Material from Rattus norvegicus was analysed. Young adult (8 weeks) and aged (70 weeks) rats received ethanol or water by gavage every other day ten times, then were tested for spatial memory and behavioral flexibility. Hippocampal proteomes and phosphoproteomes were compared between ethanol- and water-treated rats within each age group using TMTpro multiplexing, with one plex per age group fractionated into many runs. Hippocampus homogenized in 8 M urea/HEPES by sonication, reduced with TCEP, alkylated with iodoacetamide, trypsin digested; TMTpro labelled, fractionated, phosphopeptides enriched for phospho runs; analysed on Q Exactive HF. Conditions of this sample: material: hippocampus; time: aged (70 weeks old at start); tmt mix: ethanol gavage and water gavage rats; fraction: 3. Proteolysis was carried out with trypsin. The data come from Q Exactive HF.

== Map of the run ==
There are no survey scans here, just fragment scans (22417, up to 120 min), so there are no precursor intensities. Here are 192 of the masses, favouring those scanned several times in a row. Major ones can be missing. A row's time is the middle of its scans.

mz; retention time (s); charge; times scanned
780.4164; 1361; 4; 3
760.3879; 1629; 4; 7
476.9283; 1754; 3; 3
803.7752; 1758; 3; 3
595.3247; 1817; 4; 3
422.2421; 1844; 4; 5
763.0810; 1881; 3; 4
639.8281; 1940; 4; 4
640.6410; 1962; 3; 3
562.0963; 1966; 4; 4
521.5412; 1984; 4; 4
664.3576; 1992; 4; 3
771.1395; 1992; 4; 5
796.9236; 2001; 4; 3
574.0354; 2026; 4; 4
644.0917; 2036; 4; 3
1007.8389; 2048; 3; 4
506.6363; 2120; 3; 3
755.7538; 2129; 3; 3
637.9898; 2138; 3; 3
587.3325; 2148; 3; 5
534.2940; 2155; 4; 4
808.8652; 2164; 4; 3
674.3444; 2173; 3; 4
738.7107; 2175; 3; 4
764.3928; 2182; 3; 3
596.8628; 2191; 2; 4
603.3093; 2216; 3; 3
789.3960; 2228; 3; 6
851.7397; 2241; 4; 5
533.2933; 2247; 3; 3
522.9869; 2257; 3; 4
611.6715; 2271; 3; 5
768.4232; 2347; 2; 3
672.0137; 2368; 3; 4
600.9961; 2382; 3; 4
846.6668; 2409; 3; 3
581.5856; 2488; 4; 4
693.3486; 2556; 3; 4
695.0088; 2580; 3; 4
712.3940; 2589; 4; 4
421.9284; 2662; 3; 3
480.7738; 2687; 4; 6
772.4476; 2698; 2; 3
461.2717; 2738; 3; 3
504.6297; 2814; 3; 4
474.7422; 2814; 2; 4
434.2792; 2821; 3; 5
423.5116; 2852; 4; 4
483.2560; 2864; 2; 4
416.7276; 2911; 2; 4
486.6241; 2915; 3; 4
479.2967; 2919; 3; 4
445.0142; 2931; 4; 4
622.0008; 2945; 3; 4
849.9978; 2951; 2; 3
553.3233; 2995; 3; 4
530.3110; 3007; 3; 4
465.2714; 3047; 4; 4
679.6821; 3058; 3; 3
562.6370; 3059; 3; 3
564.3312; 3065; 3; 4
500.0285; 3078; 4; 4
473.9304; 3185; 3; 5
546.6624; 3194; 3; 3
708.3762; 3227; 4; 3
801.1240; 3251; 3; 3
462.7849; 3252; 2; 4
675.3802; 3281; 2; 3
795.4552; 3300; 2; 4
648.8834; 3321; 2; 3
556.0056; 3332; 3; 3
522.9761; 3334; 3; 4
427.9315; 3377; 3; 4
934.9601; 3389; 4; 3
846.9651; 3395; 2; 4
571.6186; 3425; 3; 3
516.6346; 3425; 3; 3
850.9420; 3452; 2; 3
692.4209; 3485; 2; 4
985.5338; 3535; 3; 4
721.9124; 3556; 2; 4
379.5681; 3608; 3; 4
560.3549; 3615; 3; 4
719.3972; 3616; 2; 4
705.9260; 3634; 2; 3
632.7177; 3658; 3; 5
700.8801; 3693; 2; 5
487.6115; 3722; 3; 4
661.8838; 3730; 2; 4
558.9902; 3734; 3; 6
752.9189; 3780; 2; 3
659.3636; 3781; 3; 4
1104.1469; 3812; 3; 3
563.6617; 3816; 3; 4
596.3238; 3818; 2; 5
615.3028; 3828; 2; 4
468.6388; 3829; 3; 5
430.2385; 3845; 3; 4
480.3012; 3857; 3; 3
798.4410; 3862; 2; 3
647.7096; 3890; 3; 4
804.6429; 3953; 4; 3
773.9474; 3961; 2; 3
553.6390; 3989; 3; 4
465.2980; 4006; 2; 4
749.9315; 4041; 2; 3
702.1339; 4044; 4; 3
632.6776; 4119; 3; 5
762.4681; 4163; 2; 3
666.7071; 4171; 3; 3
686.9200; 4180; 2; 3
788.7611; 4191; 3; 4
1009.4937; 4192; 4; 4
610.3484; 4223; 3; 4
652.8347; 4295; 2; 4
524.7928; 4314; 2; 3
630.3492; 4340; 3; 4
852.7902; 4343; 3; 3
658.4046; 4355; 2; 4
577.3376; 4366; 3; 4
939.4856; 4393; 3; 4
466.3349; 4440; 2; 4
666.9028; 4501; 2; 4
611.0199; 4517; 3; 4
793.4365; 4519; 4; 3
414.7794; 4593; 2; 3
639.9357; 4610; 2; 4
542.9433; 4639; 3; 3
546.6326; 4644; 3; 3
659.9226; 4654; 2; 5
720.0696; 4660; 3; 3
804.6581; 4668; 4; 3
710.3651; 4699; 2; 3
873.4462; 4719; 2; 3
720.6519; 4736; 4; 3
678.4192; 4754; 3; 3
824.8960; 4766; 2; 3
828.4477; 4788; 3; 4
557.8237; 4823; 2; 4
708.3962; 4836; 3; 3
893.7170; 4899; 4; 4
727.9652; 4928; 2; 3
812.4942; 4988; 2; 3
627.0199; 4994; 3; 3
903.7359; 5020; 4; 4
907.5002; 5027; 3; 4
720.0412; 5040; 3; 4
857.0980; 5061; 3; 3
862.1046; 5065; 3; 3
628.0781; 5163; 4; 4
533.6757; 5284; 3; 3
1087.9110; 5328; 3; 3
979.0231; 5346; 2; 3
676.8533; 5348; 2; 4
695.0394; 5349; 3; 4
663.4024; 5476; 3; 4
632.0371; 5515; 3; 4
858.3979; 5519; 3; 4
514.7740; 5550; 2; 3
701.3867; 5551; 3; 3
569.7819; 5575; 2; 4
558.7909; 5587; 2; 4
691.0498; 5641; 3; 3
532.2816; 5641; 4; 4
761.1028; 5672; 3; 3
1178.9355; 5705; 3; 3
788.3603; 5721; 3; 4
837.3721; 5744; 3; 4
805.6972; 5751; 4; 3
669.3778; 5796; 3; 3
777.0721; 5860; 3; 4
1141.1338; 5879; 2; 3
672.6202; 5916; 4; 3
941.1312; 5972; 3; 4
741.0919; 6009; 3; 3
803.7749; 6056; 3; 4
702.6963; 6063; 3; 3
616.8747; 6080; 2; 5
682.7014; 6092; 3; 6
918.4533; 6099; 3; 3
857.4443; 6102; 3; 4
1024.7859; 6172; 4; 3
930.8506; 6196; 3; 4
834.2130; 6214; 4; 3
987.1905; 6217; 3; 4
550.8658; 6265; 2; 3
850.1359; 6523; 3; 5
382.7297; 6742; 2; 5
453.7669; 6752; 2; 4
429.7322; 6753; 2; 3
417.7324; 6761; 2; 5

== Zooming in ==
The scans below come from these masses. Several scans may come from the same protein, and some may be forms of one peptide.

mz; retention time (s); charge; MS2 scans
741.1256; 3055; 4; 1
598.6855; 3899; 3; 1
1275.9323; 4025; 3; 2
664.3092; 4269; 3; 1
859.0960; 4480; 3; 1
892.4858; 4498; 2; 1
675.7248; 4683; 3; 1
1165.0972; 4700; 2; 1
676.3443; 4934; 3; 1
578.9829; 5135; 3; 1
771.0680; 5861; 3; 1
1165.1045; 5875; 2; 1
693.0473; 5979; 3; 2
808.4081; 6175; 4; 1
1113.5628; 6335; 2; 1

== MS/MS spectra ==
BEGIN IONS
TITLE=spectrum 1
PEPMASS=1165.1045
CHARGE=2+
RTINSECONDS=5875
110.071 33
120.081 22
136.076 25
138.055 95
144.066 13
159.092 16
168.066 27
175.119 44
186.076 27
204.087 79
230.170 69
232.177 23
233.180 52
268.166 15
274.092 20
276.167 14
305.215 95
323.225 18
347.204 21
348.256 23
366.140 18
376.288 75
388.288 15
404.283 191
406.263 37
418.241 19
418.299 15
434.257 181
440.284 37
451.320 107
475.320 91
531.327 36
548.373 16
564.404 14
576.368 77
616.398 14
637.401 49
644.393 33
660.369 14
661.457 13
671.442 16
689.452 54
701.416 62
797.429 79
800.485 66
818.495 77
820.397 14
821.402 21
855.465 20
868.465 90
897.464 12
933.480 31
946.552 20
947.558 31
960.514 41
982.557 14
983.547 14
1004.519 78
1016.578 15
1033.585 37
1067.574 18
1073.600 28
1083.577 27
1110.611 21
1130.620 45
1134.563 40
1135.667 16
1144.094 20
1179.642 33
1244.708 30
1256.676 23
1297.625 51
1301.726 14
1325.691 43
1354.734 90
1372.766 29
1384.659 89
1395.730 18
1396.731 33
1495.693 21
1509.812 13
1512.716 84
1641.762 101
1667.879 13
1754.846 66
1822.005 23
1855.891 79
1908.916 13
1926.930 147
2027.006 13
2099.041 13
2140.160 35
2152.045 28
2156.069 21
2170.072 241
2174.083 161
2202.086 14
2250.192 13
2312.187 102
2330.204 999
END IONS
Identified fragments:
* 175.119 = y(1) +R
* 276.167 = y(2) +T
* 347.204 = y(3) +A
* 418.241 = y(4) +A
* 531.327 = y(5) +L
* 660.369 = y(6) +E
* 820.397 = y(7) +C(cam)
* 933.480 = y(8) +L
* 1004.519 = y(9) +A
* 404.283 = b(1) +(tmtpro)-V
* 475.320 = b(2) +A
* 576.368 = b(3) +T
* 689.452 = b(4) +L
* 818.495 = b(5) +E
* 946.552 = b(6) +Q
* 1033.585 = b(7) +S
* 1325.691 = b(9) +YE
* 1396.731 = b(10) +A
* 1509.812 = b(11) +L
* 1908.916 = y(17)-NH3
* 671.442 = b(4)-H2O
* 800.485 = b(5)-H2O
* 376.288 = a(1)
* 548.373 = a(3)
* 661.457 = a(4)
* 136.076 = imm Y
* 305.215 = tag ion
First choice: (tmtpro)-VATLEQSYEALC(cam)ELAATR 99%

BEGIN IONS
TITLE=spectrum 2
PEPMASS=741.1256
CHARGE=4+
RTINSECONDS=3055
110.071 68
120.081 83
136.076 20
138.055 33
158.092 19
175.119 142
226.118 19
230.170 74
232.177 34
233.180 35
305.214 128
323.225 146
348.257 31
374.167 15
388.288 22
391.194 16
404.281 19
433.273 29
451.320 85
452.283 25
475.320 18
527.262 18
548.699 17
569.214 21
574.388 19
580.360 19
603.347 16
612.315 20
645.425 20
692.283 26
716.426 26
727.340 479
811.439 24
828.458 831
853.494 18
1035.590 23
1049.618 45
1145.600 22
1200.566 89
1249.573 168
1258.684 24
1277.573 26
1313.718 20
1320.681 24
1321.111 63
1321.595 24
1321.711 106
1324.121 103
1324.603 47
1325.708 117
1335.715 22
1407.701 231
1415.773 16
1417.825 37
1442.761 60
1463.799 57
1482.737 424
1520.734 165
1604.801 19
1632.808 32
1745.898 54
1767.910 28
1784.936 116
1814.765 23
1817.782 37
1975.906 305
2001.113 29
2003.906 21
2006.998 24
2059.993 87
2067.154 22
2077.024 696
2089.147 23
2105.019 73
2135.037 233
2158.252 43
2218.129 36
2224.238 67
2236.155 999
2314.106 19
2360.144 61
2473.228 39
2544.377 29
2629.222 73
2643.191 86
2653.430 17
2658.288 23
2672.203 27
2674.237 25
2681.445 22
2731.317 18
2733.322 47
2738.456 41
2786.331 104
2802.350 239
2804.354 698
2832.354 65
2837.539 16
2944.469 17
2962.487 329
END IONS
Identified fragments:
* 175.119 = y(1) +R
* 391.194 = y(3) +SE
* 603.347 = y(5) +LV
* 828.458 = y(7) +PQ
* 1200.566 = y(10) +PC(cam)D
* 452.283 = b(1) +(tmtpro)-F
* 612.315 = b(2) +C(cam)
* 727.340 = b(3) +D
* 1313.718 = b(6) +PGK(tmtpro)
* 1442.761 = b(7) +E
* 158.092 = y(1)-NH3
* 374.167 = y(3)-NH3
* 811.439 = y(7)-NH3
* 2218.129 = y(16)-NH3
* 716.426 = internal PGK(tmtpro)E
* 1035.590 = internal PGK(tmtpro)EYR
* 120.081 = imm F
* 136.076 = imm Y
* 305.214 = tag ion
First choice: (tmtpro)-FC(cam)DPGK(tmtpro)EYRPC(cam)DPQLVSER 99%

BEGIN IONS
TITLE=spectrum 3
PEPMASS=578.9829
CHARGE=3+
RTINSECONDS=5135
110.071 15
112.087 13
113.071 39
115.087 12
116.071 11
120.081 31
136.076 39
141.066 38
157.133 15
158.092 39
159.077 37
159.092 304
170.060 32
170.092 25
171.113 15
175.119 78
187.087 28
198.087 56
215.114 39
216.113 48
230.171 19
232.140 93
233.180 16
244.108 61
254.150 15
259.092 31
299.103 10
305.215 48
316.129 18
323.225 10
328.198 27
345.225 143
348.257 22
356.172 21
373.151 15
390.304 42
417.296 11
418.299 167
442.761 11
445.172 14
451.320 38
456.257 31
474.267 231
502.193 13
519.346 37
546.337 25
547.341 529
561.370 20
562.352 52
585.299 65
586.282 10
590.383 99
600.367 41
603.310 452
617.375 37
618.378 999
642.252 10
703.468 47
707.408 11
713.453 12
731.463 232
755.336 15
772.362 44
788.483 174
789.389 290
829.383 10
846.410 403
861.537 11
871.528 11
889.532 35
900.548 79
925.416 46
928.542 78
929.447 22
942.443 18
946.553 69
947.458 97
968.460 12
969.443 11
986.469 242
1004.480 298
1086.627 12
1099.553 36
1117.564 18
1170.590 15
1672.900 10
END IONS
Identified fragments:
* 175.119 = y(1) +R
* 232.140 = y(2) +G
* 345.225 = y(3) +L
* 474.267 = y(4) +E
* 603.310 = y(5) +E
* 789.389 = y(6) +W
* 846.410 = y(7) +G
* 947.458 = y(8) +T
* 1004.480 = y(9) +G
* 1117.564 = y(10) +L
* 418.299 = b(1) +(tmtpro)-L
* 547.341 = b(2) +E
* 618.378 = b(3) +A
* 731.463 = b(4) +L
* 788.483 = b(5) +G
* 889.532 = b(6) +T
* 946.553 = b(7) +G
* 158.092 = y(1)-NH3
* 215.114 = y(2)-NH3
* 328.198 = y(3)-NH3
* 456.257 = y(4)-H2O
* 585.299 = y(5)-H2O
* 586.282 = y(5)-NH3
* 772.362 = y(6)-NH3
* 829.383 = y(7)-NH3
* 929.447 = y(8)-H2O
* 986.469 = y(9)-H2O
* 1099.553 = y(10)-H2O
* 1170.590 = y(11)-H2O
* 600.367 = b(3)-H2O
* 713.453 = b(4)-H2O
* 871.528 = b(6)-H2O
* 928.542 = b(7)-H2O
* 390.304 = a(1)
* 519.346 = a(2)
* 590.383 = a(3)
* 703.468 = a(4)
* 861.537 = a(6)
* 141.066 = internal GT-H2O
* 159.077 = internal GT
* 171.113 = internal LG
* 216.113 = internal GW-CO
* 244.108 = internal GW
* 259.092 = internal EE
* 316.129 = internal WE
* 373.151 = internal GWE
* 445.172 = internal WEE
* 502.193 = internal GWEE
* 112.087 = imm R-NH3
* 159.092 = imm W
* 305.215 = tag ion
First choice: (tmtpro)-LEALGTGWEELGR 99%

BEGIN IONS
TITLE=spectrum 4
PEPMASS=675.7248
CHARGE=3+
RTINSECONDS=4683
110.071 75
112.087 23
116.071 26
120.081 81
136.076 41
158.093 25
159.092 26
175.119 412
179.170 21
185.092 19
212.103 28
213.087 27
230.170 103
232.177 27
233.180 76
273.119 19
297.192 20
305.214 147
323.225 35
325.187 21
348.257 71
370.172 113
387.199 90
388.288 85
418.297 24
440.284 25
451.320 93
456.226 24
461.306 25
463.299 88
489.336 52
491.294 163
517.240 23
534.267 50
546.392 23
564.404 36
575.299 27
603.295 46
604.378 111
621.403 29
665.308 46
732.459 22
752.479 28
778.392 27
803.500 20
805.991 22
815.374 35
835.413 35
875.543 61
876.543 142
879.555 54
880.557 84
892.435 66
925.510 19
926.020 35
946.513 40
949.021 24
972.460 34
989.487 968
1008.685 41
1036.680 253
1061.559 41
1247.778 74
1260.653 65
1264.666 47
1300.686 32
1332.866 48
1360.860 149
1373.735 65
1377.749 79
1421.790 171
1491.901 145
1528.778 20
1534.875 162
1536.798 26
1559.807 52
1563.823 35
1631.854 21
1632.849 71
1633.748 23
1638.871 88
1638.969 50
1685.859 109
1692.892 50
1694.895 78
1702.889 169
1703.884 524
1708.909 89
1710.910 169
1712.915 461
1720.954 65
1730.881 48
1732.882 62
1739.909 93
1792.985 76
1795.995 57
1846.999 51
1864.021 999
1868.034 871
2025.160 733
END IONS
Identified fragments:
* 175.119 = y(1) +R
* 387.199 = y(3) +PD
* 534.267 = y(4) +F
* 665.308 = y(5) +M
* 778.392 = y(6) +L
* 835.413 = y(7) +G
* 892.435 = y(8) +G
* 989.487 = y(9) +P
* 1421.790 = y(10) +K(tmtpro)
* 1534.875 = y(11) +L
* 491.294 = b(1) +(tmtpro)-W
* 604.378 = b(2) +L
* 1036.680 = b(3) +K(tmtpro)
* 1247.778 = b(6) +PGG
* 1360.860 = b(7) +L
* 1491.901 = b(8) +M
* 1638.969 = b(9) +F
* 926.020 = b(11) 2+ +PD
* 158.093 = y(1)-NH3
* 273.119 = y(2)-NH3
* 370.172 = y(3)-NH3
* 517.240 = y(4)-NH3
* 972.460 = y(9)-NH3
* 463.299 = a(1)
* 1008.685 = a(3)
* 1332.866 = a(7)
* 2025.160 = p
* 212.103 = internal PGG
* 325.187 = internal PGGL
* 456.226 = internal PGGLM
* 603.295 = internal PGGLMF
* 112.087 = imm R-NH3
* 120.081 = imm F
* 159.092 = imm W
* 305.214 = tag ion
First choice: (tmtpro)-WLK(tmtpro)PGGLMFPDR 99%

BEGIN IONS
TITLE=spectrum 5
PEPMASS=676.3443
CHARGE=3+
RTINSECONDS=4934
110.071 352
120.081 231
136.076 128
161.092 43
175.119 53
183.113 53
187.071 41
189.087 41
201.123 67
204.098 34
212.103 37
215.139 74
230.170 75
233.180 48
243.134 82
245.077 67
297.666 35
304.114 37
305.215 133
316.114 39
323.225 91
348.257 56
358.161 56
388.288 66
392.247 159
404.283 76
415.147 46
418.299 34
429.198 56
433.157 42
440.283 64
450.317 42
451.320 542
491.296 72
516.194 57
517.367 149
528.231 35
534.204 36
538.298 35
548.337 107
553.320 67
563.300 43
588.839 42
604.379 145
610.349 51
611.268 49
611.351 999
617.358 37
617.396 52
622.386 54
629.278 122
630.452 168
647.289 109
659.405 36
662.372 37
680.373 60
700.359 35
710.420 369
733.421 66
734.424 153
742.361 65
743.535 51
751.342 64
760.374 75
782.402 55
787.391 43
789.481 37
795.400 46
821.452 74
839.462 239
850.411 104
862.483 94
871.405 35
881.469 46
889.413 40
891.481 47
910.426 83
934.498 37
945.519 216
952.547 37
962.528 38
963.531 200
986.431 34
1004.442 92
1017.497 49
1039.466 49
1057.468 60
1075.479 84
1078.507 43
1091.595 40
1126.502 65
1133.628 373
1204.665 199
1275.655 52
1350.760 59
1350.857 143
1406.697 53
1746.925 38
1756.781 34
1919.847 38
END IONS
Identified fragments:
* 451.320 = y(1) +K(tmtpro)
* 611.351 = y(2) +C(cam)
* 710.420 = y(3) +V
* 839.462 = y(4) +E
* 952.547 = y(5) +I
* 189.087 = b(2) +TS
* 304.114 = b(3) +D
* 433.157 = b(4) +E
* 534.204 = b(5) +T
* 647.289 = b(6) +L
* 760.374 = b(7) +L
* 889.413 = b(8) +E
* 1004.442 = b(9) +D
* 1075.479 = b(10) +A
* 297.666 = y(2)-NH3 2+
* 821.452 = y(4)-H2O
* 415.147 = b(4)-H2O
* 516.194 = b(5)-H2O
* 629.278 = b(6)-H2O
* 742.361 = b(7)-H2O
* 871.405 = b(8)-H2O
* 986.431 = b(9)-H2O
* 1057.468 = b(10)-H2O
* 161.092 = a(2)
* 316.114 = internal EDA
* 358.161 = internal LED
* 429.198 = internal LEDA
* 305.215 = tag ion
First choice: TSDETLLEDAIEVC(cam)K(tmtpro) 99%

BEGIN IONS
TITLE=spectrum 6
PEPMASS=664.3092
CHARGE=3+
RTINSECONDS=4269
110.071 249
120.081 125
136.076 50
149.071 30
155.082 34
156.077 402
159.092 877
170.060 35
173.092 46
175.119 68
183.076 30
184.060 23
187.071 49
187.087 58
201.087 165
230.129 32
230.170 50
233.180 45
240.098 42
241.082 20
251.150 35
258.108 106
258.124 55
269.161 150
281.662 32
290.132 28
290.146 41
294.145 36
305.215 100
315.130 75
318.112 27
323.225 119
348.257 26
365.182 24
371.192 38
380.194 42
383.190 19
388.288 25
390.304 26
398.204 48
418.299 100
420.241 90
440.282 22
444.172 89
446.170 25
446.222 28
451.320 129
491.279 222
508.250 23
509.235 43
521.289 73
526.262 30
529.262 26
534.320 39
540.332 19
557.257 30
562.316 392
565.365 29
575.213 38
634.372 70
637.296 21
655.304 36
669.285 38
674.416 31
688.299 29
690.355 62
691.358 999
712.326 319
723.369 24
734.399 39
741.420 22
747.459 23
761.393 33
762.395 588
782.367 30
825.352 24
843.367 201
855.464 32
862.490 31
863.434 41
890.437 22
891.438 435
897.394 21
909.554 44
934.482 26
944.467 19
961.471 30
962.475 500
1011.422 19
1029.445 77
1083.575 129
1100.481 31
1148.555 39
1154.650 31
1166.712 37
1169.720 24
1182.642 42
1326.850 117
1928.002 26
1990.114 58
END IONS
Identified fragments:
* 156.077 = y(1) +H
* 269.161 = y(2) +L
* 398.204 = y(3) +E
* 526.262 = y(4) +Q
* 655.304 = y(5) +E
* 712.326 = y(6) +G
* 843.367 = y(7) +M
* 1029.445 = y(8) +W
* 1100.481 = y(9) +A
* 420.241 = b(1) +(tmtpro)-D
* 491.279 = b(2) +A
* 562.316 = b(3) +A
* 691.358 = b(4) +E
* 762.395 = b(5) +A
* 891.438 = b(6) +E
* 962.475 = b(7) +A
* 1148.555 = b(8) +W
* 251.150 = y(2)-H2O
* 380.194 = y(3)-H2O
* 508.250 = y(4)-H2O
* 509.235 = y(4)-NH3
* 637.296 = y(5)-H2O
* 825.352 = y(7)-H2O
* 944.467 = b(7)-H2O
* 534.320 = a(3)
* 734.399 = a(5)
* 934.482 = a(7)
* 173.092 = internal AE-CO
* 183.076 = internal AE-H2O
* 187.071 = internal GE
* 201.087 = internal AE
* 230.129 = internal AW-CO
* 240.098 = internal EQ-H2O
* 258.108 = internal EQ
* 258.124 = internal AW
* 315.130 = internal GEQ
* 318.112 = internal MGE
* 371.192 = internal QEL
* 444.172 = internal GEQE
* 446.170 = internal MGEQ
* 110.071 = imm H
* 159.092 = imm W
* 305.215 = tag ion
First choice: (tmtpro)-DAAEAEAWMGEQELH 99%

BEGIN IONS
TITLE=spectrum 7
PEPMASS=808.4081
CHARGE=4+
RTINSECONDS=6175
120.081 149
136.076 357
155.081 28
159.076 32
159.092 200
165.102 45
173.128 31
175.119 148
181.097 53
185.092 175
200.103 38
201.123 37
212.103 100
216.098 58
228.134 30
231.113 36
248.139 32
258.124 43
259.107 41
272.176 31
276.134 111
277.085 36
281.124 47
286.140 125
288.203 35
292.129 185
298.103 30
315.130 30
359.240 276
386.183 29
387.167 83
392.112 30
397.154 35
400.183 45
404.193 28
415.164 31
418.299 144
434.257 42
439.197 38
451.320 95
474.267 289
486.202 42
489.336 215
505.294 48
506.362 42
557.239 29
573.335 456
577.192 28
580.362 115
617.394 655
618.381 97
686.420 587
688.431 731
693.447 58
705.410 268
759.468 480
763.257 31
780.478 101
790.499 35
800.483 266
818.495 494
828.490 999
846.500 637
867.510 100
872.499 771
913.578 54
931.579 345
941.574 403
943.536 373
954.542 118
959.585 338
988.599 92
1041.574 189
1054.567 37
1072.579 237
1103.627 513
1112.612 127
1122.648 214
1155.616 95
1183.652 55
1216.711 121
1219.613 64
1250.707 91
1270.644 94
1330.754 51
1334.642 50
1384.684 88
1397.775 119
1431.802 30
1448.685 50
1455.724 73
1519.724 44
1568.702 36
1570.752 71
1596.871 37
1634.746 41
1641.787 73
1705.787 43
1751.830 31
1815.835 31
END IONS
Identified fragments:
* 175.119 = y(1) +R
* 288.203 = y(2) +L
* 359.240 = y(3) +A
* 474.267 = y(4) +D
* 573.335 = y(5) +V
* 686.420 = y(6) +L
* 872.499 = y(7) +W
* 943.536 = y(8) +A
* 1072.579 = y(9) +E
* 1219.613 = y(10) +M(ox)
* 1334.642 = y(11) +D
* 1448.685 = y(12) +N
* 1519.724 = y(13) +A
* 1634.746 = y(14) +D
* 1705.787 = y(15) +A
* 418.299 = b(1) +(tmtpro)-L
* 489.336 = b(2) +A
* 617.394 = b(3) +Q
* 688.431 = b(4) +A
* 759.468 = b(5) +A
* 846.500 = b(6) +S
* 959.585 = b(7) +L
* 1122.648 = b(8) +Y
* 1250.707 = b(9) +Q
* 1397.775 = b(10) +F
* 1596.871 = b(12) +QA
* 1054.567 = y(9)-H2O
* 1155.616 = y(10)-CH4SO
* 1270.644 = y(11)-CH4SO
* 1384.684 = y(12)-CH4SO
* 1455.724 = y(13)-CH4SO
* 1570.752 = y(14)-CH4SO
* 1641.787 = y(15)-CH4SO
* 1815.835 = y(16)-H2O
* 828.490 = b(6)-H2O
* 941.574 = b(7)-H2O
* 159.076 = internal AS
* 173.128 = internal SL-CO
* 200.103 = internal AQ
* 201.123 = internal SL
* 248.139 = internal QF-CO
* 258.124 = internal AW
* 276.134 = internal QF
* 277.085 = internal M(ox)E
* 286.140 = internal VDA
* 292.129 = internal YQ
* 315.130 = internal QAD
* 387.167 = internal EAW
* 392.112 = internal DM(ox)E
* 404.193 = internal QFQ
* 439.197 = internal YQF
* 120.081 = imm F
* 136.076 = imm Y
* 159.092 = imm W
First choice: (tmtpro)-LAQAASLYQFQADANDM(ox)EAWLVDALR 99%

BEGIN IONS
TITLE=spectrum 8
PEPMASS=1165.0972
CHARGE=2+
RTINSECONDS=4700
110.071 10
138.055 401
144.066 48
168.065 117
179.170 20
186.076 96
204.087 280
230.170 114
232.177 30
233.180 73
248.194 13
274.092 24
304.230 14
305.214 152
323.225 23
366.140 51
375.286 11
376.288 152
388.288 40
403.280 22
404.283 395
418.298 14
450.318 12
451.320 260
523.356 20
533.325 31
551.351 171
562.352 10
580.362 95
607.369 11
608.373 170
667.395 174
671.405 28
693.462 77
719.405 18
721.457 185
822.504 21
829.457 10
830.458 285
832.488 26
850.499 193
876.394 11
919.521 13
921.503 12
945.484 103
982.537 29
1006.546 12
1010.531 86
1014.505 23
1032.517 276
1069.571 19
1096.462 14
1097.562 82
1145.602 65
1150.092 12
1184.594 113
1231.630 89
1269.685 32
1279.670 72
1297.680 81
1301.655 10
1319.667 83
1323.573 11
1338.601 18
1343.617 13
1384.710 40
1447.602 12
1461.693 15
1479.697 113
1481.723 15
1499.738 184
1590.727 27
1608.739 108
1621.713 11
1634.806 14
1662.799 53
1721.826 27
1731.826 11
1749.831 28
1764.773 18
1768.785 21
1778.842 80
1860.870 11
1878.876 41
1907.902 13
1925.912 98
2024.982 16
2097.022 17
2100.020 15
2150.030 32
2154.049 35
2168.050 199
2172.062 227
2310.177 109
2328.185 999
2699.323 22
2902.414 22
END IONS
Identified fragments:
* 451.320 = y(1) +K(tmtpro)
* 580.362 = y(2) +E
* 667.395 = y(3) +S
* 830.458 = y(4) +Y
* 945.484 = y(5) +D
* 1032.517 = y(6) +S
* 1145.602 = y(7) +I
* 1319.667 = y(9) +SS
* 1479.697 = y(10) +C(cam)
* 1608.739 = y(11) +E
* 1721.826 = y(12) +I
* 1778.842 = y(13) +G
* 1925.912 = y(14) +F
* 404.283 = b(1) +(tmtpro)-V
* 551.351 = b(2) +F
* 608.373 = b(3) +G
* 721.457 = b(4) +I
* 850.499 = b(5) +E
* 1010.531 = b(6) +C(cam)
* 1097.562 = b(7) +S
* 1184.594 = b(8) +S
* 1297.680 = b(9) +I
* 1384.710 = b(10) +S
* 1499.738 = b(11) +D
* 1662.799 = b(12) +Y
* 1749.831 = b(13) +S
* 1878.876 = b(14) +E
* 562.352 = y(2)-H2O
* 1014.505 = y(6)-H2O
* 1301.655 = y(9)-H2O
* 1461.693 = y(10)-H2O
* 1590.727 = y(11)-H2O
* 1907.902 = y(14)-H2O
* 832.488 = b(5)-H2O
* 1279.670 = b(9)-H2O
* 1481.723 = b(11)-H2O
* 1731.826 = b(13)-H2O
* 1860.870 = b(14)-H2O
* 376.288 = a(1)
* 523.356 = a(2)
* 693.462 = a(4)
* 822.504 = a(5)
* 982.537 = a(6)
* 1069.571 = a(7)
* 1269.685 = a(9)
* 1634.806 = a(12)
* 305.214 = tag ion
First choice: (tmtpro)-VFGIEC(cam)SSISDYSEK(tmtpro) 99%

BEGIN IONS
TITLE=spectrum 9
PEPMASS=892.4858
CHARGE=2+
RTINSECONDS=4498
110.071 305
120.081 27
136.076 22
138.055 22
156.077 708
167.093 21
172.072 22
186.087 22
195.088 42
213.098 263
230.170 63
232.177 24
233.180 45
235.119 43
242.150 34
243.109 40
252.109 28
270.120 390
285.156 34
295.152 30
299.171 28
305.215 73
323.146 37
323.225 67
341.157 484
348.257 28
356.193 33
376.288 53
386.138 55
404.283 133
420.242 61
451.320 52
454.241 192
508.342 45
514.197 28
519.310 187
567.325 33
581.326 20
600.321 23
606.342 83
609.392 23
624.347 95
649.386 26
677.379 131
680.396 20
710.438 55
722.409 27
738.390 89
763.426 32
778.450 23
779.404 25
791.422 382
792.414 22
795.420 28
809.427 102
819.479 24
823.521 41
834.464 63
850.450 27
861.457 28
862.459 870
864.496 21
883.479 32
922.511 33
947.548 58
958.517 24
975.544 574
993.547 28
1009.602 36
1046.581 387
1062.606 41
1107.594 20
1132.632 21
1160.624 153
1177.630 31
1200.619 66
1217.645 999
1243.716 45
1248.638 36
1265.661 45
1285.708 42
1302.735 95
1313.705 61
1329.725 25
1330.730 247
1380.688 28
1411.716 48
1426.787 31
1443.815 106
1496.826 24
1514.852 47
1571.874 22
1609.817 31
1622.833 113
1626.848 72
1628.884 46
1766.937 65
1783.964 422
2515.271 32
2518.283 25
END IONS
Identified fragments:
* 156.077 = y(1) +H
* 213.098 = y(2) +G
* 270.120 = y(3) +G
* 341.157 = y(4) +A
* 454.241 = y(5) +I
* 567.325 = y(6) +L
* 624.347 = y(7) +G
* 738.390 = y(8) +N
* 809.427 = y(9) +A
* 922.511 = y(10) +L
* 993.547 = y(11) +A
* 1107.594 = y(12) +N
* 1265.661 = y(14) +SA
* 1380.688 = y(15) +D
* 404.283 = b(1) +(tmtpro)-V
* 519.310 = b(2) +D
* 606.342 = b(3) +S
* 677.379 = b(4) +A
* 791.422 = b(5) +N
* 862.459 = b(6) +A
* 975.544 = b(7) +L
* 1046.581 = b(8) +A
* 1160.624 = b(9) +N
* 1217.645 = b(10) +G
* 1330.730 = b(11) +L
* 1443.815 = b(12) +I
* 1514.852 = b(13) +A
* 1571.874 = b(14) +G
* 1628.884 = b(15) +G
* 195.088 = y(2)-H2O
* 252.109 = y(3)-H2O
* 323.146 = y(4)-H2O
* 1248.638 = y(14)-NH3
* 958.517 = b(7)-NH3
* 1200.619 = b(10)-NH3
* 1313.705 = b(11)-NH3
* 1426.787 = b(12)-NH3
* 376.288 = a(1)
* 649.386 = a(4)
* 763.426 = a(5)
* 834.464 = a(6)
* 947.548 = a(7)
* 1132.632 = a(9)
* 1302.735 = a(11)
* 883.479 = p-H2O 2+
* 1783.964 = p
* 172.072 = internal NG
* 186.087 = internal AN
* 242.150 = internal IAG
* 243.109 = internal ANG
* 285.156 = internal NGL
* 299.171 = internal NAL
* 356.193 = internal LANG
* 110.071 = imm H
* 305.215 = tag ion
First choice: (tmtpro)-VDSANALANGLIAGGH 99%

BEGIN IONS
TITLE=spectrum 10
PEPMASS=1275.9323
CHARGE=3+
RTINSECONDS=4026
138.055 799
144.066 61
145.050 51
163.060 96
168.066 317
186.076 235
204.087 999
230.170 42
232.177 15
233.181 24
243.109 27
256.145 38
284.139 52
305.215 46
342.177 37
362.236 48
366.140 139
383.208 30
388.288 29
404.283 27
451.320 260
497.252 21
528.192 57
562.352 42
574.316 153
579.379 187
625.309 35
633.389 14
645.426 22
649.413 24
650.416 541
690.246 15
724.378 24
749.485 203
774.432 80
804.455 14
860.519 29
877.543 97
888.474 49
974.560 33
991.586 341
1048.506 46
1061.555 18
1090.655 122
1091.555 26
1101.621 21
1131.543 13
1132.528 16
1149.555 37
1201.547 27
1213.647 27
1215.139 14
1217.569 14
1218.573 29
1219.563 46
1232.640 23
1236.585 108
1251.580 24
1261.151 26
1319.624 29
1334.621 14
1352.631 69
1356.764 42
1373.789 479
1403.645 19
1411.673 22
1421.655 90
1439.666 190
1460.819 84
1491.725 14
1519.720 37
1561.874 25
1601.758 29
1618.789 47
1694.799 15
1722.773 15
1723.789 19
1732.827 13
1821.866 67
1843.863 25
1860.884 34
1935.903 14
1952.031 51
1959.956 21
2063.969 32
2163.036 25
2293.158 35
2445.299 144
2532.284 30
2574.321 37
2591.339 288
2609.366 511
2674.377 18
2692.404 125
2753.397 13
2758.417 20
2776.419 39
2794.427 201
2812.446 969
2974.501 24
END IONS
Identified fragments:
* 451.320 = y(1) +K(tmtpro)
* 579.379 = y(2) +Q
* 650.416 = y(3) +A
* 749.485 = y(4) +V
* 877.543 = y(5) +Q
* 991.586 = y(6) +N
* 1090.655 = y(7) +V
* 1373.789 = y(9) +PW
* 1460.819 = y(10) +S
* 1561.874 = y(11) +T
* 362.236 = b(1) +(tmtpro)-G
* 574.316 = b(3) +PD
* 774.432 = b(5) +LS
* 888.474 = b(6) +N
* 1048.506 = b(7) +C(cam)
* 1149.555 = b(8) +T
* 1236.585 = b(9) +S
* 1519.720 = b(11) +PW
* 1618.789 = b(12) +V
* 1732.827 = b(13) +N
* 1860.884 = b(14) +Q
* 1959.956 = b(15) +V
* 562.352 = y(2)-NH3
* 633.389 = y(3)-NH3
* 860.519 = y(5)-NH3
* 974.560 = y(6)-NH3
* 1356.764 = y(9)-NH3
* 1131.543 = b(8)-H2O
* 1132.528 = b(8)-NH3
* 1218.573 = b(9)-H2O
* 1219.563 = b(9)-NH3
* 1601.758 = b(12)-NH3
* 1843.863 = b(14)-NH3
* 1491.725 = a(11)
* 138.055 = HexNAc fragment oxonium
* 144.066 = HexNAc fragment oxonium
* 168.066 = HexNAc-2H2O oxonium
* 186.076 = HexNAc-H2O oxonium
* 204.087 = HexNAc oxonium
* 366.140 = HexHexNAc oxonium
* 528.192 = Hex2HexNAc oxonium
* 2609.366 = Y0
* 2812.446 = Y1
* 243.109 = internal NQ
* 256.145 = internal PW-CO
* 284.139 = internal PW
* 342.177 = internal VNQ
* 383.208 = internal PWV
* 497.252 = internal PWVN
* 625.309 = internal PWVNQ
* 724.378 = internal PWVNQV
* 305.215 = tag ion
First choice: (tmtpro)-GPDLSN(HexNAc2Hex5)C(cam)TSPWVNQVAQK(tmtpro) 90%

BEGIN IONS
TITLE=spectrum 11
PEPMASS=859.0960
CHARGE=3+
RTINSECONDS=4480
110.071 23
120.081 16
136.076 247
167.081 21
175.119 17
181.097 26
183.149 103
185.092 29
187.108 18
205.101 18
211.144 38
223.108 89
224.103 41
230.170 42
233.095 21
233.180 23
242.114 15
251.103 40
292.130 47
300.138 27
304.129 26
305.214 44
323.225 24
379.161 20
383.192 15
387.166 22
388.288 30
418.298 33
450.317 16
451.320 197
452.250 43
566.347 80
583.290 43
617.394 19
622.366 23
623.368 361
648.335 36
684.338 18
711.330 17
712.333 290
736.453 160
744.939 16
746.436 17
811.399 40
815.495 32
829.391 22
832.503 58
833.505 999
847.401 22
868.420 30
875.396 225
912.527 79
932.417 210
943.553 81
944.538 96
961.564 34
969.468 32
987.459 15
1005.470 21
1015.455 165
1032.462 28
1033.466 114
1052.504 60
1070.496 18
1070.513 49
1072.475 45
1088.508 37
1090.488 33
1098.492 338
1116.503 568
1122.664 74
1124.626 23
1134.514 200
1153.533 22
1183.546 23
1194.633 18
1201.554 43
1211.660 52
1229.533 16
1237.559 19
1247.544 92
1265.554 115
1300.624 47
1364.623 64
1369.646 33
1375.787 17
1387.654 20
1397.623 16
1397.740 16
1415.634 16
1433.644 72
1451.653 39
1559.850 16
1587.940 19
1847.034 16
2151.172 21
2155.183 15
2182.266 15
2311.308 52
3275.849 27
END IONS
Identified fragments:
* 451.320 = y(1) +K(tmtpro)
* 566.347 = y(2) +D
* 623.368 = y(3) +G
* 736.453 = y(4) +L
* 833.505 = y(5) +P
* 961.564 = y(6) +Q
* 1124.626 = y(7) +Y
* 1211.660 = y(8) +S
* 452.250 = b(1) +(tmtpro)-M(ox)
* 583.290 = b(2) +M
* 712.333 = b(3) +E
* 875.396 = b(4) +Y
* 932.417 = b(5) +G
* 1033.466 = b(6) +T
* 1134.514 = b(7) +T
* 1265.554 = b(8) +M
* 1364.623 = b(9) +V
* 1451.653 = b(10) +S
* 815.495 = y(5)-H2O
* 943.553 = y(6)-H2O
* 944.538 = y(6)-NH3
* 1194.633 = y(8)-NH3
* 648.335 = b(3)-CH4SO
* 811.399 = b(4)-CH4SO
* 868.420 = b(5)-CH4SO
* 969.468 = b(6)-CH4SO
* 1015.455 = b(6)-H2O
* 1070.513 = b(7)-CH4SO
* 1116.503 = b(7)-H2O
* 1201.554 = b(8)-CH4SO
* 1247.544 = b(8)-H2O
* 1300.624 = b(9)-CH4SO
* 1387.654 = b(10)-CH4SO
* 1433.644 = b(10)-H2O
* 684.338 = a(3)
* 847.401 = a(4)
* 1005.470 = a(6)
* 1237.559 = a(8)
* 183.149 = internal PL-CO
* 187.108 = internal VS
* 205.101 = internal TM-CO
* 211.144 = internal PL
* 223.108 = internal SY-CO
* 233.095 = internal TM
* 251.103 = internal SY
* 292.130 = internal YQ
* 379.161 = internal SYQ
* 383.192 = internal PLGD
* 136.076 = imm Y
* 305.214 = tag ion
First choice: (tmtpro)-M(ox)MEYGTTMVSYQPLGDK(tmtpro) 70%; (tmtpro)-MM(ox)EYGTTMVSYQPLGDK(tmtpro) 30%
The site of the modification is ambiguous.

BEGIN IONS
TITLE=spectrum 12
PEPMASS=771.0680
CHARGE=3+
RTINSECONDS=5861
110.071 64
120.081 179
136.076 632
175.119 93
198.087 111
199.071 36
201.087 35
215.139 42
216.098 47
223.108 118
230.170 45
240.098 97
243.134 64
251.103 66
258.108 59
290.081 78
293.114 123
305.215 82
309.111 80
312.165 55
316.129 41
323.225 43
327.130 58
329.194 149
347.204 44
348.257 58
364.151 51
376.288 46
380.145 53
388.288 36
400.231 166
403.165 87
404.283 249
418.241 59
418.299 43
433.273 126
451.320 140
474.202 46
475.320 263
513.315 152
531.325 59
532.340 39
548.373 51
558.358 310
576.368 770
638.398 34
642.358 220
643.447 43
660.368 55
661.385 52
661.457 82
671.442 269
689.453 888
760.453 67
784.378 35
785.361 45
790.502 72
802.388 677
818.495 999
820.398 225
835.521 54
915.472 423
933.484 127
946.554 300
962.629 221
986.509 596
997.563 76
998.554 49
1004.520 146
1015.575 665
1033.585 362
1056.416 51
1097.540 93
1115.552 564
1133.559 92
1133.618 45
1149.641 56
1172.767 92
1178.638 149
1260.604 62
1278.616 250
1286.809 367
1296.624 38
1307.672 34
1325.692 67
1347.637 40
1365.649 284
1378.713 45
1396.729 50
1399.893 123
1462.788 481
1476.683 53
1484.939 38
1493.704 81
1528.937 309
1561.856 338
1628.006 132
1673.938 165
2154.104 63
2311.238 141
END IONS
Relative to scan 1, this peptide measures about 18.01 Da lighter. The peaks in common include scan 1's b(3), b(4), b(5), b(6), b(7), b(9), b(10) and y(1). Shifted by that mass: scan 1's y(3) to 329.194, y(4) to 400.231, y(5) to 513.315, y(6) to 642.358, y(7) to 802.388.
Identified fragments:
* 175.119 = y(1) +R
* 329.194 = y(3) +AT(-h2o)
* 400.231 = y(4) +A
* 513.315 = y(5) +L
* 642.358 = y(6) +E
* 802.388 = y(7) +C(cam)
* 915.472 = y(8) +L
* 986.509 = y(9) +A
* 1115.552 = y(10) +E
* 1278.616 = y(11) +Y
* 1365.649 = y(12) +S
* 1493.704 = y(13) +Q
* 404.283 = b(1) +(tmtpro)-V
* 475.320 = b(2) +A
* 576.368 = b(3) +T
* 689.453 = b(4) +L
* 818.495 = b(5) +E
* 946.554 = b(6) +Q
* 1033.585 = b(7) +S
* 1325.692 = b(9) +YE
* 1396.729 = b(10) +A
* 312.165 = y(3)-NH3
* 784.378 = y(7)-H2O
* 785.361 = y(7)-NH3
* 1097.540 = y(10)-H2O
* 1260.604 = y(11)-H2O
* 1347.637 = y(12)-H2O
* 1476.683 = y(13)-NH3
* 558.358 = b(3)-H2O
* 671.442 = b(4)-H2O
* 1015.575 = b(7)-H2O
* 1178.638 = b(8)-H2O
* 1307.672 = b(9)-H2O
* 1378.713 = b(10)-H2O
* 376.288 = a(1)
* 548.373 = a(3)
* 661.457 = a(4)
* 790.502 = a(5)
* 198.087 = internal QS-H2O
* 201.087 = internal EA
* 215.139 = internal TL
* 216.098 = internal QS
* 223.108 = internal SY-CO
* 240.098 = internal EQ-H2O
* 243.134 = internal LE
* 251.103 = internal SY
* 258.108 = internal EQ
* 290.081 = internal C(cam)E
* 293.114 = internal YE
* 364.151 = internal YEA
* 380.145 = internal SYE
* 403.165 = internal LC(cam)E
* 474.202 = internal EALC(cam)
* 136.076 = imm Y
* 305.215 = tag ion
First choice: (tmtpro)-VATLEQSYEALC(cam)ELAAT(-h2o)R 85%

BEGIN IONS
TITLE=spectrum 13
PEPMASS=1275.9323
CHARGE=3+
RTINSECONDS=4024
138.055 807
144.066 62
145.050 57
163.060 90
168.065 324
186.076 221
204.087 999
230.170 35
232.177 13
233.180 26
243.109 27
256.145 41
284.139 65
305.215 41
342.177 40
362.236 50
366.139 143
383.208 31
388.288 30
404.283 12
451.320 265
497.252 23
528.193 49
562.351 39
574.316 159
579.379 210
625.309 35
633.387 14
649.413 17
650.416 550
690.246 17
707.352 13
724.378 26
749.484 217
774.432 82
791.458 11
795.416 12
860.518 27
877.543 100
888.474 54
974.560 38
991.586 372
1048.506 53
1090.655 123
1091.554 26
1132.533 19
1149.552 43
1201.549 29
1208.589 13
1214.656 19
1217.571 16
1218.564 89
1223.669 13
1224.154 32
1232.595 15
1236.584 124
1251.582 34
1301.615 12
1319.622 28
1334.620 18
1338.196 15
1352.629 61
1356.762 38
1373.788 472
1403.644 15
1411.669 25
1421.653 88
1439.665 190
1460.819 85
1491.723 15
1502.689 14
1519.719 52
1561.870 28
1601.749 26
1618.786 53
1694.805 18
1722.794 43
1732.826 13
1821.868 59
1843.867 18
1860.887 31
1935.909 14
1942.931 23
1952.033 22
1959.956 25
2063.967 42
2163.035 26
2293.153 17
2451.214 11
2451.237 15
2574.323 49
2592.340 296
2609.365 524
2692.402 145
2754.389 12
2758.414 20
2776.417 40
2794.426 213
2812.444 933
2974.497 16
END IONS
Identified fragments:
* 451.320 = y(1) +K(tmtpro)
* 579.379 = y(2) +Q
* 650.416 = y(3) +A
* 749.484 = y(4) +V
* 877.543 = y(5) +Q
* 991.586 = y(6) +N
* 1090.655 = y(7) +V
* 1373.788 = y(9) +PW
* 1460.819 = y(10) +S
* 1561.870 = y(11) +T
* 362.236 = b(1) +(tmtpro)-G
* 574.316 = b(3) +PD
* 774.432 = b(5) +LS
* 888.474 = b(6) +N
* 1048.506 = b(7) +C(cam)
* 1149.552 = b(8) +T
* 1236.584 = b(9) +S
* 1519.719 = b(11) +PW
* 1618.786 = b(12) +V
* 1732.826 = b(13) +N
* 1860.887 = b(14) +Q
* 1959.956 = b(15) +V
* 562.351 = y(2)-NH3
* 633.387 = y(3)-NH3
* 860.518 = y(5)-NH3
* 974.560 = y(6)-NH3
* 1356.762 = y(9)-NH3
* 1132.533 = b(8)-NH3
* 1218.564 = b(9)-H2O
* 1502.689 = b(11)-NH3
* 1601.749 = b(12)-NH3
* 1843.867 = b(14)-NH3
* 1942.931 = b(15)-NH3
* 1208.589 = a(9)
* 1491.723 = a(11)
* 138.055 = HexNAc fragment oxonium
* 144.066 = HexNAc fragment oxonium
* 168.065 = HexNAc-2H2O oxonium
* 186.076 = HexNAc-H2O oxonium
* 204.087 = HexNAc oxonium
* 366.139 = HexHexNAc oxonium
* 528.193 = Hex2HexNAc oxonium
* 2609.365 = Y0
* 2812.444 = Y1
* 243.109 = internal NQ
* 256.145 = internal PW-CO
* 284.139 = internal PW
* 342.177 = internal VNQ
* 383.208 = internal PWV
* 497.252 = internal PWVN
* 625.309 = internal PWVNQ
* 724.378 = internal PWVNQV
* 305.215 = tag ion
First choice: (tmtpro)-GPDLSN(HexNAc2Hex5)C(cam)TSPWVNQVAQK(tmtpro) 90%

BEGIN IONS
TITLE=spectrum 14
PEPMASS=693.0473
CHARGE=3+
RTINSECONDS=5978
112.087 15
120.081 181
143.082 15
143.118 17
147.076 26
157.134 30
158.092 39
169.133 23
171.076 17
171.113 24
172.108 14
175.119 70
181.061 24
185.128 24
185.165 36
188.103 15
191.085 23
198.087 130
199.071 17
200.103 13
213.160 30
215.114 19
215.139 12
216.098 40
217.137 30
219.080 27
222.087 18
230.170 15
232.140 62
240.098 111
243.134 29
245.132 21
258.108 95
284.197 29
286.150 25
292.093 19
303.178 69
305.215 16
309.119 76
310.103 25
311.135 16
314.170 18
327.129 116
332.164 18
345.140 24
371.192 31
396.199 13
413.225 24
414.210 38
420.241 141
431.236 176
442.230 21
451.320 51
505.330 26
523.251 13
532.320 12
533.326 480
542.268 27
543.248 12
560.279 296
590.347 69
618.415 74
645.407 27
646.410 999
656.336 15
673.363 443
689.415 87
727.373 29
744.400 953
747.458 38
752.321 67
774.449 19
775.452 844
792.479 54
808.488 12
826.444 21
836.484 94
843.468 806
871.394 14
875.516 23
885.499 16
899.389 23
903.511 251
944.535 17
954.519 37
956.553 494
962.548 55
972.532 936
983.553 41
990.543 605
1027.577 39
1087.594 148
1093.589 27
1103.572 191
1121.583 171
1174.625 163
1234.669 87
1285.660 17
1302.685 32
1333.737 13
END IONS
Identified fragments:
* 175.119 = y(1) +R
* 232.140 = y(2) +G
* 303.178 = y(3) +A
* 431.236 = y(4) +Q
* 560.279 = y(5) +E
* 673.363 = y(6) +L
* 744.400 = y(7) +A
* 843.468 = y(8) +V
* 956.553 = y(9) +L
* 1087.594 = y(10) +M
* 1174.625 = y(11) +S
* 1302.685 = y(12) +Q
* 420.241 = b(1) +(tmtpro)-D
* 533.326 = b(2) +L
* 646.410 = b(3) +I
* 775.452 = b(4) +E
* 903.511 = b(5) +Q
* 990.543 = b(6) +S
* 1121.583 = b(7) +M
* 1234.669 = b(8) +L
* 1333.737 = b(9) +V
* 158.092 = y(1)-NH3
* 215.114 = y(2)-NH3
* 286.150 = y(3)-NH3
* 413.225 = y(4)-H2O
* 414.210 = y(4)-NH3
* 542.268 = y(5)-H2O
* 543.248 = y(5)-NH3
* 656.336 = y(6)-NH3
* 727.373 = y(7)-NH3
* 826.444 = y(8)-NH3
* 1285.660 = y(12)-NH3
* 885.499 = b(5)-H2O
* 972.532 = b(6)-H2O
* 1103.572 = b(7)-H2O
* 505.330 = a(2)
* 618.415 = a(3)
* 747.458 = a(4)
* 875.516 = a(5)
* 962.548 = a(6)
* 1093.589 = a(7)
* 143.118 = internal VA-CO
* 157.134 = internal AL-CO
* 171.113 = internal VA
* 172.108 = internal QA-CO
* 185.128 = internal AL
* 185.165 = internal LV-CO
* 188.103 = internal QS-CO
* 191.085 = internal SM-CO
* 198.087 = internal QS-H2O
* 200.103 = internal QA
* 213.160 = internal LV
* 215.139 = internal IE-CO
* 216.098 = internal QS
* 217.137 = internal ML-CO
* 219.080 = internal SM
* 240.098 = internal EQ-H2O
* 243.134 = internal IE
* 245.132 = internal ML
* 258.108 = internal EQ
* 284.197 = internal LVA
* 314.170 = internal ALE
* 327.129 = internal EQS-H2O
* 332.164 = internal SML
* 345.140 = internal EQS
* 371.192 = internal IEQ
* 442.230 = internal ALEQ
* 112.087 = imm R-NH3
* 305.215 = tag ion
First choice: (tmtpro)-DLIEQSMLVALEQAGR 99%

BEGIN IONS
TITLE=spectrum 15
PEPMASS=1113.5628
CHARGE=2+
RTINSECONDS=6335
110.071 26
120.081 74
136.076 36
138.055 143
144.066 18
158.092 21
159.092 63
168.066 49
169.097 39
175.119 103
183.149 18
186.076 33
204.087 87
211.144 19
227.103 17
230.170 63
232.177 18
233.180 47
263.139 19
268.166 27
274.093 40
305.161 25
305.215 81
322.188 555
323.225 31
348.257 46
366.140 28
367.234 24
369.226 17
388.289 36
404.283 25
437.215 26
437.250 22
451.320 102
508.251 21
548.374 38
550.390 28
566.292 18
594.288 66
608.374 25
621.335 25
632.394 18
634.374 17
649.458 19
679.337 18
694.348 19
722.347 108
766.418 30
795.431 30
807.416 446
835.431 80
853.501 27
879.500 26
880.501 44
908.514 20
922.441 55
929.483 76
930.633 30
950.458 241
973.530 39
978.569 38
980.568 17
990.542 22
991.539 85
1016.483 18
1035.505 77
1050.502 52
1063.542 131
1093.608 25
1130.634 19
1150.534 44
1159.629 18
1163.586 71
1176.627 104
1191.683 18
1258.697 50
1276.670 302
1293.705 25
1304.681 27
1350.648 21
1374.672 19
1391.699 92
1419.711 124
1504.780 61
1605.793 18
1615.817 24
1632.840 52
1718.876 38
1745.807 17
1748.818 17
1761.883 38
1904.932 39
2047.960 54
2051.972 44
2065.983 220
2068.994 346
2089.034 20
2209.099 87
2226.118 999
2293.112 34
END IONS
Identified fragments:
* 175.119 = y(1) +R
* 322.188 = y(2) +F
* 437.215 = y(3) +D
* 508.251 = y(4) +A
* 621.335 = y(5) +L
* 807.416 = y(6) +W
* 922.441 = y(7) +D
* 1050.502 = y(8) +Q
* 1163.586 = y(9) +L
* 1276.670 = y(10) +L
* 1391.699 = y(11) +D
* 1504.780 = y(12) +L
* 1632.840 = y(13) +Q
* 1761.883 = y(14) +E
* 594.288 = b(2) +(tmtpro)-C(cam)E
* 722.347 = b(3) +Q
* 835.431 = b(4) +L
* 950.458 = b(5) +D
* 1063.542 = b(6) +L
* 1176.627 = b(7) +L
* 1304.681 = b(8) +Q
* 1419.711 = b(9) +D
* 1605.793 = b(10) +W
* 1718.876 = b(11) +L
* 1904.932 = b(13) +AD
* 158.092 = y(1)-NH3
* 305.161 = y(2)-NH3
* 1374.672 = y(11)-NH3
* 1615.817 = y(13)-NH3
* 437.250 = a(1)
* 566.292 = a(2)
* 694.348 = a(3)
* 2226.118 = p
* 120.081 = imm F
* 159.092 = imm W
* 305.215 = tag ion
First choice: (tmtpro)-C(cam)EQLDLLQDWLADFR 99%

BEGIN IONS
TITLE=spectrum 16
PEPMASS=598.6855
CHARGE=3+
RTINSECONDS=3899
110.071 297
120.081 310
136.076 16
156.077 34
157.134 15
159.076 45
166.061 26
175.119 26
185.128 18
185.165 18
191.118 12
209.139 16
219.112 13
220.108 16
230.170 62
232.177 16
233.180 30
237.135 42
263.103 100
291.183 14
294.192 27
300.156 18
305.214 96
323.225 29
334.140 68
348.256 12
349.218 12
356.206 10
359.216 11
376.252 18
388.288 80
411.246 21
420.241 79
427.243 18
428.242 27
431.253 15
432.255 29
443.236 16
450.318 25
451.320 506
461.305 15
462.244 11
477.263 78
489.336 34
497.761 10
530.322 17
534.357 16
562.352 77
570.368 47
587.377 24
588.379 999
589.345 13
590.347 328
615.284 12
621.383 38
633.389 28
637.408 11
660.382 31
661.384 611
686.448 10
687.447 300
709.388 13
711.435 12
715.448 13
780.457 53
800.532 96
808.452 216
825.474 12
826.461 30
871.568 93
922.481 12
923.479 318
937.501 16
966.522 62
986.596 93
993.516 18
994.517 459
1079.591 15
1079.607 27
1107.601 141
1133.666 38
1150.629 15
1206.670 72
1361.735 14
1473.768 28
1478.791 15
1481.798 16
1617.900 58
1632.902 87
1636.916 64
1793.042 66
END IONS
Identified fragments:
* 451.320 = y(1) +K(tmtpro)
* 588.379 = y(2) +H
* 687.447 = y(3) +V
* 800.532 = y(4) +I
* 871.568 = y(5) +A
* 986.596 = y(6) +N(deam)
* 1133.666 = y(7) +F
* 420.241 = b(1) +(tmtpro)-D
* 477.263 = b(2) +G
* 590.347 = b(3) +L
* 661.384 = b(4) +A
* 808.452 = b(5) +F
* 923.479 = b(6) +N(deam)
* 994.517 = b(7) +A
* 1107.601 = b(8) +I
* 1206.670 = b(9) +V
* 570.368 = y(2)-H2O
* 562.352 = a(3)
* 633.389 = a(4)
* 780.457 = a(5)
* 966.522 = a(7)
* 1079.607 = a(8)
* 157.134 = internal LA-CO
* 185.128 = internal LA
* 191.118 = internal AF-CO
* 209.139 = internal VH-CO
* 219.112 = internal AF
* 237.135 = internal VH
* 263.103 = internal FN(deam)
* 300.156 = internal N(deam)AI
* 334.140 = internal AFN(deam)
* 110.071 = imm H
* 120.081 = imm F
* 305.214 = tag ion
First choice: (tmtpro)-DGLAFN(deam)AIVHK(tmtpro) 99%

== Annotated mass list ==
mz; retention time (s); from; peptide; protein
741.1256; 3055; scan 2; (tmtpro)-FC(cam)DPGK(tmtpro)EYRPC(cam)DPQLVSER; Sptbn2
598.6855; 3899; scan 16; (tmtpro)-DGLAFN(deam)AIVHK(tmtpro); Sptbn2
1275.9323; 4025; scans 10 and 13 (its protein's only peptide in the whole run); (tmtpro)-GPDLSN(HexNAc2Hex5)C(cam)TSPWVNQVAQK(tmtpro); Adgrl1 (rests on one peptide)
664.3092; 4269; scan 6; (tmtpro)-DAAEAEAWMGEQELH; Sptbn2
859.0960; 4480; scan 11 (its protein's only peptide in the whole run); (tmtpro)-M(ox)MEYGTTMVSYQPLGDK(tmtpro) (site uncertain); Gad2 (rests on one peptide)
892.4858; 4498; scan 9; (tmtpro)-VDSANALANGLIAGGH; Sptbn2
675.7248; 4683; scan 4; (tmtpro)-WLK(tmtpro)PGGLMFPDR; Prmt8
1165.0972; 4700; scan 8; (tmtpro)-VFGIEC(cam)SSISDYSEK(tmtpro); Prmt8
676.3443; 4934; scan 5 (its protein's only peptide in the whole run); TSDETLLEDAIEVC(cam)K(tmtpro); Uchl3 (rests on one peptide)
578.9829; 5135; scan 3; (tmtpro)-LEALGTGWEELGR; Sptbn2
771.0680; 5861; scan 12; (tmtpro)-VATLEQSYEALC(cam)ELAAT(-h2o)R; Sptbn2
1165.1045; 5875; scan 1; (tmtpro)-VATLEQSYEALC(cam)ELAATR; Sptbn2
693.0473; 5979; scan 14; (tmtpro)-DLIEQSMLVALEQAGR; Otud7b
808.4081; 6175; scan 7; (tmtpro)-LAQAASLYQFQADANDM(ox)EAWLVDALR; Sptbn2
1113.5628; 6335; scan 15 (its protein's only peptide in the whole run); (tmtpro)-C(cam)EQLDLLQDWLADFR; Smpd3 (rests on one peptide)

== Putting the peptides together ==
- Scans 1, 2, 3, 6, 7, 9, 12 and 16: 7 peptides of Spectrin beta chain, non-erythrocytic 2 (Sptbn2, Q9QWN8). These scans cover residues 207-217, 597-633, 743-768, 1147-1159, 1596-1610 and 1751-1766 of its 2388 residues.
- Scans 4 and 8: 2 peptides of Protein arginine methyltransferase 8 (Prmt8, A0ABK0M8P3). These scans cover residues 137-151 and 207-218 of its 394 residues.